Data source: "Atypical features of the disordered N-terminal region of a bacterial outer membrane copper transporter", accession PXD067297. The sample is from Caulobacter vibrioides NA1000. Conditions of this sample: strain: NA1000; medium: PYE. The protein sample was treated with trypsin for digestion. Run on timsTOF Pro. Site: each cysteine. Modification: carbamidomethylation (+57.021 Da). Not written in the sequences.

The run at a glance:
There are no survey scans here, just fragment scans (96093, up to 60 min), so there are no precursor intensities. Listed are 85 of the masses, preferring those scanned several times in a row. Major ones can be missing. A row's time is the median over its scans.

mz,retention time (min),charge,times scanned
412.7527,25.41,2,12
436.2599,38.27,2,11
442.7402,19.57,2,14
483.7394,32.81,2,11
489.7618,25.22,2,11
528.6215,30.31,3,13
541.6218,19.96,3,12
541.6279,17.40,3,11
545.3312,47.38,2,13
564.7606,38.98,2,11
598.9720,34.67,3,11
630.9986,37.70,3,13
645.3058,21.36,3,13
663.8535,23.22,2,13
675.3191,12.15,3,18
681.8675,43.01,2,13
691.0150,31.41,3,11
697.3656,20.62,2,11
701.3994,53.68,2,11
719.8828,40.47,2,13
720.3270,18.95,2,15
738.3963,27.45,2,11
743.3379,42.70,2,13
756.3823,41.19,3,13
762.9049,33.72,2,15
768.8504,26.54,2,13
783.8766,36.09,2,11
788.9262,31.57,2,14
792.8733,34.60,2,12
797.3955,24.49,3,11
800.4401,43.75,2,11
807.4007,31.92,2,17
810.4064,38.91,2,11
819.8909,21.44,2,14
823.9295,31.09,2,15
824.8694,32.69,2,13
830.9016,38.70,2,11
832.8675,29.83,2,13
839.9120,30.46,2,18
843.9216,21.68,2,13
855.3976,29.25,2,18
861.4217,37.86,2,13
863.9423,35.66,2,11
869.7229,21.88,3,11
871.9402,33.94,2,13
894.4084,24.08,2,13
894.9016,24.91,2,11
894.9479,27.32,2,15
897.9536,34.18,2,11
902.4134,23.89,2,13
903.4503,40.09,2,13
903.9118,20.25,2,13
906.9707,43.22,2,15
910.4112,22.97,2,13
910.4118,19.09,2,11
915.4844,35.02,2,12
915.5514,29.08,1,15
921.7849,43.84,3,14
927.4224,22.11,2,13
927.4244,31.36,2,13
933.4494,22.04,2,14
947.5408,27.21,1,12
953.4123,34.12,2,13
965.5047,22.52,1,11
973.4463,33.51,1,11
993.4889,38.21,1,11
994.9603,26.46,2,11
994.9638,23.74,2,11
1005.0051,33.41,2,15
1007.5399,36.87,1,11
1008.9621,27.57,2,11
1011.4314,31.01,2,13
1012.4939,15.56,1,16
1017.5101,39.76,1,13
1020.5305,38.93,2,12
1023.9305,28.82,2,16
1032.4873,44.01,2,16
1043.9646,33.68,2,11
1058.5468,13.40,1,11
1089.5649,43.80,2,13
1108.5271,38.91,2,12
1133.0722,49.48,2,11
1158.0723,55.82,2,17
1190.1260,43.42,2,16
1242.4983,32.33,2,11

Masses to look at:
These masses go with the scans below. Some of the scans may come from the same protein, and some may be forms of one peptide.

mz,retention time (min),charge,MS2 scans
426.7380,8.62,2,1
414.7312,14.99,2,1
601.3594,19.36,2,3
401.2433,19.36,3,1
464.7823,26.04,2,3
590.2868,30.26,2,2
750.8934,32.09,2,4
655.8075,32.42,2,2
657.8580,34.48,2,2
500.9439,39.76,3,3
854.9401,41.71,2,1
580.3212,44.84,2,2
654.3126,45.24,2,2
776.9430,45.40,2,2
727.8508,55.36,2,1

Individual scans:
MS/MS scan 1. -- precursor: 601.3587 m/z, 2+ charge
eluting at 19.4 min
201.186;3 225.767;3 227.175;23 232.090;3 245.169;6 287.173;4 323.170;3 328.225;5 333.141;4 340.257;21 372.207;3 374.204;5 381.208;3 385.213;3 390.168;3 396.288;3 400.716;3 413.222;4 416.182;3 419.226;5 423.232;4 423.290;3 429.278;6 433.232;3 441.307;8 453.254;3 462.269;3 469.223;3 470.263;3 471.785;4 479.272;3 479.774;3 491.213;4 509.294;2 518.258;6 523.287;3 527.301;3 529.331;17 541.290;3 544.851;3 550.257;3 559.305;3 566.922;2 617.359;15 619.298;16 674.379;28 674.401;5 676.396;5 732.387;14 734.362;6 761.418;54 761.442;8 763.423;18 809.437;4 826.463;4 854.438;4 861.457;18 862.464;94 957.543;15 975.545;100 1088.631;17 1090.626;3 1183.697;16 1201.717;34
Fragment matches: 429.28 (y4) | 617.36 (y6 +ST) | 674.38 (y7 +G) | 761.42 (y8 +S) | 381.21 (y8^2) | 862.46 (y9 +T) | 975.55 (y10 +L) | 1088.63 (y11 +L) | 227.18 (b2 +LL) | 340.26 (b3 +L) | 441.31 (b4 +T) | 479.77 (b10^2) | 372.21 (y8-18^2) | 957.54 (y10-18) | 479.27 (y10-18^2) | 423.29 (b4-18) | 1201.72 (precursor) | 232.09 (internal-SGS) | 328.23 (internal-LLT) | 333.14 (internal-TSGS) | 374.20 (internal-STGK)
Suggested sequence: LLLTSGSTGKPK
P(correct): 0.99
Could also be: none
Source protein: Feruloyl-CoA synthetase (CCNA_00395, A0A0H3C4G9)

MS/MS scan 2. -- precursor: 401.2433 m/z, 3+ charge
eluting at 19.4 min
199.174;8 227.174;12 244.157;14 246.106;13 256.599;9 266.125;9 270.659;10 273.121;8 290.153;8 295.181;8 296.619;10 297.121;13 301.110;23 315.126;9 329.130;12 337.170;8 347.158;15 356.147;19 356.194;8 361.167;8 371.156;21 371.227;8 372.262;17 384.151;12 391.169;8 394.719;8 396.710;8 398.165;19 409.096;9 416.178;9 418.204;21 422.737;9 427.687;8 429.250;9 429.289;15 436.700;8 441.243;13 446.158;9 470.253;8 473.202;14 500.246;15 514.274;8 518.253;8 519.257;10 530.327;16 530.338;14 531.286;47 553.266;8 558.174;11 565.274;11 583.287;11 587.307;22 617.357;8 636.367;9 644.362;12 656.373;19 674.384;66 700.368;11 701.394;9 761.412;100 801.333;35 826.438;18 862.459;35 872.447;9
Same neutral mass as scan 1, at another charge and at about the same time. Shared peaks include scan 1's b2, y4, y6, y7, y8 and y9.
Fragment matches: 372.26 (y3 +KPK) | 429.29 (y4 +G) | 530.33 (y5 +T) | 617.36 (y6 +S) | 674.38 (y7 +G) | 761.41 (y8 +S) | 862.46 (y9 +T) | 227.17 (b2 +LL) | 656.37 (y7-18) | 422.74 (y9-18^2) | 246.11 (internal-TSG)
Suggested sequence: LLLTSGSTGKPK
P(correct): 0.99
Could also be: none
Source protein: Feruloyl-CoA synthetase (CCNA_00395, A0A0H3C4G9)

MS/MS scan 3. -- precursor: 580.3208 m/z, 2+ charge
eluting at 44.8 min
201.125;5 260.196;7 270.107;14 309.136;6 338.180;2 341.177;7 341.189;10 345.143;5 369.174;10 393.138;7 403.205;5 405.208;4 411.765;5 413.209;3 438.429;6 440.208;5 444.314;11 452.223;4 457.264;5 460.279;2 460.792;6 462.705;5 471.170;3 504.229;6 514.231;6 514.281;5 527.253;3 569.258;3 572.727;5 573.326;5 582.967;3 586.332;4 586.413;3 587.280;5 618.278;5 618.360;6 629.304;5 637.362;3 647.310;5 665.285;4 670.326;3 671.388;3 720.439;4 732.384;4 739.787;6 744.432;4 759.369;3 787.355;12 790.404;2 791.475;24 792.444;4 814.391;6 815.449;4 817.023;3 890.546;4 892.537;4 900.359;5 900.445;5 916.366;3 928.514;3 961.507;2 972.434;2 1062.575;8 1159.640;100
Fragment matches: 260.20 (y2 +LK) | 444.31 (y4 +AL) | 720.44 (y6 +FE) | 791.48 (y7 +A) | 890.55 (y8 +V) | 1062.58 (y10 +GD) | 270.11 (b3 +PGD) | 369.17 (b4 +V) | 440.21 (b5 +A) | 587.28 (b6 +F) | 787.36 (b8 +EA) | 900.45 (b9 +L) | 569.26 (b6-18) | 341.18 (a4) | 759.37 (a8)
Suggested sequence: PGDVAFEALLK
P(correct): 0.99
Could also be: none
Source protein: Feruloyl-CoA synthetase (CCNA_00395, A0A0H3C4G9)

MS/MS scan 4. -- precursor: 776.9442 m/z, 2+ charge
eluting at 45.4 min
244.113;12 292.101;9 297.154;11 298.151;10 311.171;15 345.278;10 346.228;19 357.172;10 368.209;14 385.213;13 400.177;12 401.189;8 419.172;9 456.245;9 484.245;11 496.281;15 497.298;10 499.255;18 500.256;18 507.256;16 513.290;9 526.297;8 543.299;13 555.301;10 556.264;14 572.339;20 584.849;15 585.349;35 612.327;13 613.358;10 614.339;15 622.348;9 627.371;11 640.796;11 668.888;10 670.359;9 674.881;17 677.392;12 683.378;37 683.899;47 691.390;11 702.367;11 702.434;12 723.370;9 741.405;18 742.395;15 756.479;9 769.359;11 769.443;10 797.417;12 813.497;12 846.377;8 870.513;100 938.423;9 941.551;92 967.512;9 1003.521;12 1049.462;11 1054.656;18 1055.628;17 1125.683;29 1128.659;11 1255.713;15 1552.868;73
Fragment matches: 756.48 (y7) | 813.50 (y8 +G) | 870.51 (y9 +G) | 941.55 (y10 +A) | 1054.66 (y11 +L) | 1125.68 (y12 +A) | 677.39 (y14^2 +VE) | 499.26 (b5) | 612.33 (b6 +L) | 683.38 (b7 +A) | 797.42 (b9 +GG) | 668.89 (y14-17^2) | 723.37 (b8-17)
Suggested sequence: AQVEALAGGLQGLGLR
P(correct): 0.90
Could also be: none
Source protein: Feruloyl-CoA synthetase (CCNA_00395, A0A0H3C4G9)

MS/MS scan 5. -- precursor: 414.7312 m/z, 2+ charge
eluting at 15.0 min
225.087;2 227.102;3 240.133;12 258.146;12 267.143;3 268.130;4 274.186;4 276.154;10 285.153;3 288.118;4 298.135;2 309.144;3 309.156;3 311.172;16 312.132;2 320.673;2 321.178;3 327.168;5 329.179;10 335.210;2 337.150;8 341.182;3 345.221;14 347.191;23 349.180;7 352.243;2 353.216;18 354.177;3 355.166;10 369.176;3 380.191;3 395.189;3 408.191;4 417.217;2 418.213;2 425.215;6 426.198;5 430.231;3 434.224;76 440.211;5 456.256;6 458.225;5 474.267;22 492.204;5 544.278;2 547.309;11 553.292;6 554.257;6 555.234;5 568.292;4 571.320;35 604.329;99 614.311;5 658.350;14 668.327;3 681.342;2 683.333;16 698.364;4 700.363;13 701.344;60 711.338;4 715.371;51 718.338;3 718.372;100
Fragment matches: 274.19 (y2 +VR) | 345.22 (y3 +A) | 474.27 (y4 +E) | 571.32 (y5 +P) | 658.35 (y6 +S) | 715.37 (y7 +G) | 258.15 (b3 +LGS) | 456.26 (y4-18) | 320.67 (y6-18^2) | 349.18 (y7-18^2) | 240.13 (b3-18)
Suggested sequence: LGSPEAVR
P(correct): 0.99
Could also be: none
Source protein: Feruloyl-CoA synthetase (CCNA_00395, A0A0H3C4G9)

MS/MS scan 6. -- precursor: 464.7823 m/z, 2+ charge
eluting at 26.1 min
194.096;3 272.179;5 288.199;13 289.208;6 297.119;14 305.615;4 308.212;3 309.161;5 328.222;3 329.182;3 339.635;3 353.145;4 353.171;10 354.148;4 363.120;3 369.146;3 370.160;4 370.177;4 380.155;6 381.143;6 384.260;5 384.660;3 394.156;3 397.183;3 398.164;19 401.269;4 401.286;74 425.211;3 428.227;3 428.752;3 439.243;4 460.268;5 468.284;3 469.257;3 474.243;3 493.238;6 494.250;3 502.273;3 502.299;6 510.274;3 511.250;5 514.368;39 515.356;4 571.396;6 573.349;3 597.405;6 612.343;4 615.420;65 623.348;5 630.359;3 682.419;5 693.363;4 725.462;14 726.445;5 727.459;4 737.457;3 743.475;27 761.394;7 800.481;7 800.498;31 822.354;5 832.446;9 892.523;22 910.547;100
Fragment matches: 288.20 (y2 +LR) | 401.29 (y3 +I) | 514.37 (y4 +L) | 615.42 (y5 +T) | 308.21 (y5^2) | 743.48 (y6 +Q) | 800.50 (y7 +G) | 384.26 (y3-17) | 597.41 (y5-18) | 725.46 (y6-18) | 726.45 (y6-17) | 297.12 (b3-17) | 397.18 (b4-18) | 398.16 (b4-17) | 510.27 (b5-18) | 511.25 (b5-17) | 623.35 (b6-18) | 328.22 (internal-TLI)
Suggested sequence: QGQTLILR
P(correct): 0.99
Could also be: none
Source protein: Feruloyl-CoA synthetase (CCNA_00395, A0A0H3C4G9)

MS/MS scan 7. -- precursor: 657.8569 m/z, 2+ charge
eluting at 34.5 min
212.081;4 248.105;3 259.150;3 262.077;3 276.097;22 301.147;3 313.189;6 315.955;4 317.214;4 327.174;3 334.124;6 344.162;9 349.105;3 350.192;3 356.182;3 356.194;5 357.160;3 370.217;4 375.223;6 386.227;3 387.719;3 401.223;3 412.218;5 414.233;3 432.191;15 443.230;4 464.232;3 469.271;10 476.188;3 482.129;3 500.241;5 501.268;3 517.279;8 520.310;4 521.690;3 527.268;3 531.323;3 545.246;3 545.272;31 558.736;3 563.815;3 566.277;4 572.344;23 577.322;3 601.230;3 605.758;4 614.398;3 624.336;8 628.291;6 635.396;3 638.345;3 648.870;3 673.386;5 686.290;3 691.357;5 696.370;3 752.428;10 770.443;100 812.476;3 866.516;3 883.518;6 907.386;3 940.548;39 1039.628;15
Fragment matches: 317.21 (y3 +AVK) | 572.34 (y6 +PGT) | 673.39 (y7 +T) | 770.44 (y8 +P) | 883.52 (y9 +L) | 940.55 (y10 +G) | 1039.63 (y11 +V) | 520.31 (y11^2) | 276.10 (b3 +SGM) | 432.19 (b5 +VG) | 545.27 (b6 +L) | 752.43 (y8-18) | 577.32 (y12-17^2) | 357.16 (b4-18) | 527.27 (b6-18) | 248.11 (a3) | 517.28 (a6) | 401.22 (internal-MVGL)
Suggested sequence: SGMVGLPTPGTAVK
P(correct): 0.99
Could also be: none
Source protein: Feruloyl-CoA synthetase (CCNA_00395, A0A0H3C4G9)

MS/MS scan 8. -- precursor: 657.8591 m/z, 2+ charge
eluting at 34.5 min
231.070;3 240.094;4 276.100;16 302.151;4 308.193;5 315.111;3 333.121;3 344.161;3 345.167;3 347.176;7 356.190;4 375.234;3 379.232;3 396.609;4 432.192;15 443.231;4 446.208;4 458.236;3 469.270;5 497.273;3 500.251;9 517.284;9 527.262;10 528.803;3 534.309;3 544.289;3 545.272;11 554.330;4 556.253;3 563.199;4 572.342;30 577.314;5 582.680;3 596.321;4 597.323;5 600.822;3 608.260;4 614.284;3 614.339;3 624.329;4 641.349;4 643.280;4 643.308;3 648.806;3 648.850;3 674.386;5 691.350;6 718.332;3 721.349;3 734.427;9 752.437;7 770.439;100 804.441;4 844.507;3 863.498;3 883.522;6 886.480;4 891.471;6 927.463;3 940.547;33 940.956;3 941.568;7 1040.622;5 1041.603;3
The same precursor as scan 7 and at about the same time. Recurring here: that scan's b3, b5, b6, y6, y8, y9 and y10.
Fragment matches: 572.34 (y6) | 770.44 (y8 +PT) | 883.52 (y9 +L) | 940.55 (y10 +G) | 614.34 (y13^2 +GMV) | 276.10 (b3 +SGM) | 432.19 (b5 +VG) | 545.27 (b6 +L) | 554.33 (y6-18) | 752.44 (y8-18) | 577.31 (y12-17^2) | 527.26 (b6-18) | 624.33 (b7-18) | 648.85 (precursor-18^2)
Suggested sequence: SGMVGLPTPGTAVK
P(correct): 0.90
Could also be: none
Source protein: Feruloyl-CoA synthetase (CCNA_00395, A0A0H3C4G9)

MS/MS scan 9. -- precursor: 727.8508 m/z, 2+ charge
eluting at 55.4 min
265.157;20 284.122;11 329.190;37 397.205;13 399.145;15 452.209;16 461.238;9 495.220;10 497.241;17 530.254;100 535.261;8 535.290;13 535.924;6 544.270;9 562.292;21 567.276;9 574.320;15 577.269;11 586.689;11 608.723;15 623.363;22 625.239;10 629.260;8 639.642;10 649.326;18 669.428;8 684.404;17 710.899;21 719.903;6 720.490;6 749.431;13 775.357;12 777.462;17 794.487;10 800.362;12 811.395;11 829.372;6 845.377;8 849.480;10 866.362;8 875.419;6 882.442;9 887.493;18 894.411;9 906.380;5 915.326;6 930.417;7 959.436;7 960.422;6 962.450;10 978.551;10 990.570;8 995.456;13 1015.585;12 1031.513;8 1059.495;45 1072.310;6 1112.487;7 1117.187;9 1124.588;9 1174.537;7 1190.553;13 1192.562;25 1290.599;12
Fragment matches: 265.16 (y2 +VF) | 461.24 (b4) | 562.29 (b5 +T) | 960.42 (b9) | 1059.50 (b10 +V) | 1190.55 (b11 +M) | 544.27 (b5-18) | 1031.51 (a10)
Suggested sequence: LFAETPDEGVMVF
P(correct): 0.90
Could also be: none
Source protein: Feruloyl-CoA synthetase (CCNA_00395, A0A0H3C4G9)

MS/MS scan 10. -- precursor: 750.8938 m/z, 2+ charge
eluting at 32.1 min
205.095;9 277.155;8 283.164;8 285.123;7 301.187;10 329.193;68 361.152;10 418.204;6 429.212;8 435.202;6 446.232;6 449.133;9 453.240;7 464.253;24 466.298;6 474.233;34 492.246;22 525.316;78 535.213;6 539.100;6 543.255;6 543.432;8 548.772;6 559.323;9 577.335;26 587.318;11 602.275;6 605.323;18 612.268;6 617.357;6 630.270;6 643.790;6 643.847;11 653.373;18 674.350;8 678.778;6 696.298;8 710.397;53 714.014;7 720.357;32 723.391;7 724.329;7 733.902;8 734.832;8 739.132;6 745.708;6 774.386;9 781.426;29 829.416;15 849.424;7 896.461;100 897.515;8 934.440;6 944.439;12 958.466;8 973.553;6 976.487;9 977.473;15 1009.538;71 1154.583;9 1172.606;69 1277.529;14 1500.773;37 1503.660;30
Fragment matches: 329.19 (y3 +PGR) | 525.32 (y5 +PV) | 653.37 (y6 +Q) | 710.40 (y7 +G) | 781.43 (y8 +A) | 896.46 (y9 +D) | 1009.54 (y10 +I) | 492.25 (b5) | 605.32 (b6 +I) | 720.36 (b7 +D) | 976.49 (b10 +AGQ) | 1172.61 (b12 +PV) | 474.23 (b5-18) | 587.32 (b6-18) | 958.47 (b10-18) | 1154.58 (b12-18) | 464.25 (a5) | 577.34 (a6) | 1500.77 (precursor) | 277.16 (internal-LY)
Suggested sequence: GGTLYIDAGQPVPGR
P(correct): 0.99
Could also be: none
Source protein: Feruloyl-CoA synthetase (CCNA_00395, A0A0H3C4G9)

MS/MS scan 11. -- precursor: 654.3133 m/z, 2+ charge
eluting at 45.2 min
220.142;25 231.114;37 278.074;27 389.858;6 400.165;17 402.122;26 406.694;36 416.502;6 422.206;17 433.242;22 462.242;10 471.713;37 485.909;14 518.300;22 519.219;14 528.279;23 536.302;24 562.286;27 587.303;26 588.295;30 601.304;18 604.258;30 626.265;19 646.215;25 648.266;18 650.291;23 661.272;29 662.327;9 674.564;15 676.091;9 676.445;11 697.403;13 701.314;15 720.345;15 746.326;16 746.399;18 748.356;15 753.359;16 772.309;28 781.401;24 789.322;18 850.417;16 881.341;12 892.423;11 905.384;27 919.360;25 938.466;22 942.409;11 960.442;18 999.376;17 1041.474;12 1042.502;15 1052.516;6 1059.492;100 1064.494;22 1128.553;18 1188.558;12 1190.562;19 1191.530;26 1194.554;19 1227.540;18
Compared with scan 9, the neutral mass is about 147.08 Da lighter. Recurring here: scan 9's b5, b9, b10 and b11.
Fragment matches: 746.33 (y7) | 1194.55 (y11) | 562.29 (b5) | 960.44 (b9) | 1059.49 (b10 +V) | 1190.56 (b11 +M) | 942.41 (b9-18) | 1041.47 (b10-18)
Suggested sequence: LFAETPDEGVMV
P(correct): 0.50
Could also be: other, 0.50
Source protein: Feruloyl-CoA synthetase (CCNA_00395, A0A0H3C4G9), if the peptide is right

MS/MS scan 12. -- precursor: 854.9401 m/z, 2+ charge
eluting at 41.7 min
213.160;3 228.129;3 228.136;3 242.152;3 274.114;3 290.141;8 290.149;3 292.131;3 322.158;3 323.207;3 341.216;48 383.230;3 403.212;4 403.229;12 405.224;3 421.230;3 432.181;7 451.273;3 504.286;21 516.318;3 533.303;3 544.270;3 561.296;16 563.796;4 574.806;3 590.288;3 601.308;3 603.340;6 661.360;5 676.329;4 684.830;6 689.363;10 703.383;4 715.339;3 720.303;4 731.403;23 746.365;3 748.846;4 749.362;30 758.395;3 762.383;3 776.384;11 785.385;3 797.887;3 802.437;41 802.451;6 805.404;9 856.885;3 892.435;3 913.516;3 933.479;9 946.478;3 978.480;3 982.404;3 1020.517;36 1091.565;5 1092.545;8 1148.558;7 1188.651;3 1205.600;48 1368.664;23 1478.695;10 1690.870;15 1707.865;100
Fragment matches: 290.15 (y2 +DR) | 403.23 (y3 +L) | 516.32 (y4 +I) | 603.34 (y5 +S) | 731.40 (y6 +Q) | 802.44 (y7 +A) | 933.48 (y8 +M) | 1020.52 (y9 +S) | 1091.57 (y10 +A) | 1148.56 (y11 +G) | 1205.60 (y12 +G) | 1368.66 (y13 +Y) | 684.83 (y13^2) | 805.40 (y15^2 +LQ) | 213.16 (b2 +VL) | 341.22 (b3 +Q) | 504.29 (b4 +Y) | 561.30 (b5 +G) | 689.36 (b7 +GA) | 776.38 (b8 +S) | 978.48 (b10 +MA) | 676.33 (y13-17^2) | 1478.70 (y14-18) | 323.21 (b3-18) | 544.27 (b5-17) | 601.31 (b6-17) | 758.40 (b8-18) | 292.13 (internal-QY)
Suggested sequence: VLQYGGASMAQSILDR
P(correct): 0.99
Could also be: none
Source protein: Feruloyl-CoA synthetase (CCNA_00395, A0A0H3C4G9)

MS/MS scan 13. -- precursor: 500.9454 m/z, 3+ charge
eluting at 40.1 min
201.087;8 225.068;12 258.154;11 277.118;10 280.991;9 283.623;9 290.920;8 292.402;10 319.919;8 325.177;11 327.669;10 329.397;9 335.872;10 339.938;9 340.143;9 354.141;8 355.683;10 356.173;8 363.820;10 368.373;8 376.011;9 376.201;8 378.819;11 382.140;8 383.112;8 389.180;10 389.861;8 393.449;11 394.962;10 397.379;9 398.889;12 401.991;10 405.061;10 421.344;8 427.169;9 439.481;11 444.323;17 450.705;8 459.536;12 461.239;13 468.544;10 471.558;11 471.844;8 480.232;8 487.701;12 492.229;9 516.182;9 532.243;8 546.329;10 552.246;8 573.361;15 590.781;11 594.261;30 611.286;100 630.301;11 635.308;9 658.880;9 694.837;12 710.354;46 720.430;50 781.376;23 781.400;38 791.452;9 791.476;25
Compared with scan 3, the neutral mass is about 341.19 Da heavier. The peaks in common include that scan's y4, y6 and y7. Moved by the same mass: scan 3's b3 to 611.29 (b6 here), b4 to 710.35 (b7 here), b5 to 781.40 (b8 here).
Fragment matches: 444.32 (y4) | 573.36 (y5 +E) | 720.43 (y6 +F) | 791.48 (y7 +A) | 611.29 (b6) | 710.35 (b7 +V) | 355.68 (b7^2) | 781.40 (b8 +A) | 594.26 (b6-17) | 461.24 (internal-FEAL)
Suggested sequence: NARPGDVAFEALLK
P(correct): 0.90
Could also be: none
Source protein: Feruloyl-CoA synthetase (CCNA_00395, A0A0H3C4G9)

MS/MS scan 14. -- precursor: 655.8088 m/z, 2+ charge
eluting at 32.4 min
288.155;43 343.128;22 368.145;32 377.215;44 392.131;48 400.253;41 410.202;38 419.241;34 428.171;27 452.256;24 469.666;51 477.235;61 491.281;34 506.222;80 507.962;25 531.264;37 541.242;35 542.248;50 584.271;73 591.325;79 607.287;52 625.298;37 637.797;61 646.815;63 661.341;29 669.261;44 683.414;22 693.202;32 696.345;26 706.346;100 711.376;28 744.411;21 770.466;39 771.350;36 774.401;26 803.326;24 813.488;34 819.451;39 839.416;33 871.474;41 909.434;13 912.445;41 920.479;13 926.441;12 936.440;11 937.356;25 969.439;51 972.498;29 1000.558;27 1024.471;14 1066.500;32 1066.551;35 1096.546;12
Fragment matches: 419.24 (y3 +PFR) | 591.33 (y5 +TA) | 706.35 (y6 +D) | 819.45 (y7 +L) | 920.48 (y8 +T) | 803.33 (b8-18)
Suggested sequence: MDGSTLDTAPFR
P(correct): 0.90
Could also be: none
Source protein: Feruloyl-CoA synthetase (CCNA_00395, A0A0H3C4G9)

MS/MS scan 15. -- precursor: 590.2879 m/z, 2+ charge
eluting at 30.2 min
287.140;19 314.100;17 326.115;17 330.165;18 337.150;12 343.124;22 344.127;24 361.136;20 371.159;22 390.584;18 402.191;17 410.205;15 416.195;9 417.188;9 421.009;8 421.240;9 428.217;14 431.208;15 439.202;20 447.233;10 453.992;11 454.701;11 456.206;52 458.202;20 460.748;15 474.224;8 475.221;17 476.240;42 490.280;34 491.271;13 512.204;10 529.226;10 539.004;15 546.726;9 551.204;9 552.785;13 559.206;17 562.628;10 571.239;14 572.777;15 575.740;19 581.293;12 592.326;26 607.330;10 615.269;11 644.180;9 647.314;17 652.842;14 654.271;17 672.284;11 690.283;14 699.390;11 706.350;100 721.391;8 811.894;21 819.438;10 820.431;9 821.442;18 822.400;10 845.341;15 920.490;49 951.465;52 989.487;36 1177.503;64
Relative to scan 14, the neutral mass is about 131.04 Da lighter. Shared peaks include that scan's y6, y7 and y8.
Fragment matches: 490.28 (y4) | 706.35 (y6 +DT) | 819.44 (y7 +L) | 920.49 (y8 +T) | 460.75 (y8^2) | 361.14 (b4) | 474.22 (b5 +L) | 343.12 (b4-18) | 456.21 (b5-18) | 571.24 (b6-18) | 672.28 (b7-18) | 330.17 (internal-TLD)
Suggested sequence: DGSTLDTAPFR
P(correct): 0.90
Could also be: none
Source protein: Feruloyl-CoA synthetase (CCNA_00395, A0A0H3C4G9)

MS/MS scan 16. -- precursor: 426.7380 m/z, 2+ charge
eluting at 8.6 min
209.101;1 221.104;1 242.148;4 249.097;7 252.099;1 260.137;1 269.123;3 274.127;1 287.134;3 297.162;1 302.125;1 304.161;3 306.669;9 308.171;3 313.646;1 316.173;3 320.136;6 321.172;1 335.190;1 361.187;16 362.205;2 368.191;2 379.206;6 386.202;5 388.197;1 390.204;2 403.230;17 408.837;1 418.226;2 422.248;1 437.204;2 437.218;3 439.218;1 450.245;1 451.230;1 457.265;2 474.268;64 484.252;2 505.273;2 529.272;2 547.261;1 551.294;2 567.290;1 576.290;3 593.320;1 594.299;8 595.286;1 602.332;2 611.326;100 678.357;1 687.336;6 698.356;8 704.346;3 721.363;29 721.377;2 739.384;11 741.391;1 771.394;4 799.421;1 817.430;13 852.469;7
Fragment matches: 304.16 (y2 +ER) | 403.23 (y3 +V) | 474.27 (y4 +A) | 611.33 (y5 +H) | 739.38 (y6 +Q) | 242.15 (b2 +LQ) | 379.21 (b3 +H) | 450.25 (b4 +A) | 678.36 (b6 +VE) | 287.13 (y2-17) | 386.20 (y3-17) | 593.32 (y5-18) | 594.30 (y5-17) | 297.16 (y5-18^2) | 721.38 (y6-18) | 361.19 (y6-18^2) | 422.25 (a4) | 418.23 (precursor-17^2) | 852.47 (precursor) | 209.10 (internal-HA) | 308.17 (internal-HAV)
Suggested sequence: LQHAVER
P(correct): 0.99
Could also be: none
Source protein: Feruloyl-CoA synthetase (CCNA_00395, A0A0H3C4G9)

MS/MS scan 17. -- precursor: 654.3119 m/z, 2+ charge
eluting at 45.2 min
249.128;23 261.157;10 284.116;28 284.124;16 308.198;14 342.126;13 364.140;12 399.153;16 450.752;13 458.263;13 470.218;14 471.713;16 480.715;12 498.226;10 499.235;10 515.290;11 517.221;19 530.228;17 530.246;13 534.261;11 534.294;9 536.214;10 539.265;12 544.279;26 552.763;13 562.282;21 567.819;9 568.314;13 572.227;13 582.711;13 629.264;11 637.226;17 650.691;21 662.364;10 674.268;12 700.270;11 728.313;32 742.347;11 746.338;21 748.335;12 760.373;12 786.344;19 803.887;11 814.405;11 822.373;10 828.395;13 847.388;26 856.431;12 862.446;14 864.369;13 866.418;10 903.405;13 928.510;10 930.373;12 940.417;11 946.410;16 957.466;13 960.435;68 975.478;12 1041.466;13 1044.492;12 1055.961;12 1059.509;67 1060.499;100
Against scan 9, this peptide measures about 147.08 Da lighter. The peaks in common include scan 9's b5, b9 and b10.
Fragment matches: 249.13 (y2 +MV) | 534.26 (y5 +EGV) | 746.34 (y7 +PD) | 847.39 (y8 +T) | 261.16 (b2 +LF) | 562.28 (b5 +AET) | 903.41 (b8 +PDE) | 960.44 (b9 +G) | 1059.51 (b10 +V) | 544.28 (b5-18) | 534.29 (a5) | 399.15 (internal-PDEG) | 629.26 (internal-PDEGVM)
Suggested sequence: LFAETPDEGVMV
P(correct): 0.99
Could also be: none
Source protein: Feruloyl-CoA synthetase (CCNA_00395, A0A0H3C4G9)

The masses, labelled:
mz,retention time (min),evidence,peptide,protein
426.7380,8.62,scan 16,LQHAVER,Feruloyl-CoA synthetase (A0A0H3C4G9)
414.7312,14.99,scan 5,LGSPEAVR,Feruloyl-CoA synthetase (A0A0H3C4G9)
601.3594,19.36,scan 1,LLLTSGSTGKPK,Feruloyl-CoA synthetase (A0A0H3C4G9)
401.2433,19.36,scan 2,LLLTSGSTGKPK,Feruloyl-CoA synthetase (A0A0H3C4G9)
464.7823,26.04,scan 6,QGQTLILR,Feruloyl-CoA synthetase (A0A0H3C4G9)
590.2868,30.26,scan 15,DGSTLDTAPFR,Feruloyl-CoA synthetase (A0A0H3C4G9)
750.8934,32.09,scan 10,GGTLYIDAGQPVPGR,Feruloyl-CoA synthetase (A0A0H3C4G9)
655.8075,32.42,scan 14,MDGSTLDTAPFR,Feruloyl-CoA synthetase (A0A0H3C4G9)
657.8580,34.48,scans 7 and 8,SGMVGLPTPGTAVK,Feruloyl-CoA synthetase (A0A0H3C4G9)
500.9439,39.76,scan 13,NARPGDVAFEALLK,Feruloyl-CoA synthetase (A0A0H3C4G9)
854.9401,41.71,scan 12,VLQYGGASMAQSILDR,Feruloyl-CoA synthetase (A0A0H3C4G9)
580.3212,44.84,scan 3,PGDVAFEALLK,Feruloyl-CoA synthetase (A0A0H3C4G9)
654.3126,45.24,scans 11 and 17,LFAETPDEGVMV,Feruloyl-CoA synthetase (A0A0H3C4G9)
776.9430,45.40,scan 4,AQVEALAGGLQGLGLR,Feruloyl-CoA synthetase (A0A0H3C4G9)
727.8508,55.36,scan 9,LFAETPDEGVMVF,Feruloyl-CoA synthetase (A0A0H3C4G9)

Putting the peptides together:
- Scans 1, 2, 3, 4, 5, 6, 7, 8, 9, 10, 12, 13, 14, 15, 16 and 17: 14 peptides of Feruloyl-CoA synthetase (CCNA_00395, A0A0H3C4G9). These scans cover residues 1-12, 26-33, 80-95, 141-147, 180-193, 209-220, 271-285, 331-346, 384-397, 517-524 and 584-596 of its 596 residues. Scan 11 may belong here too.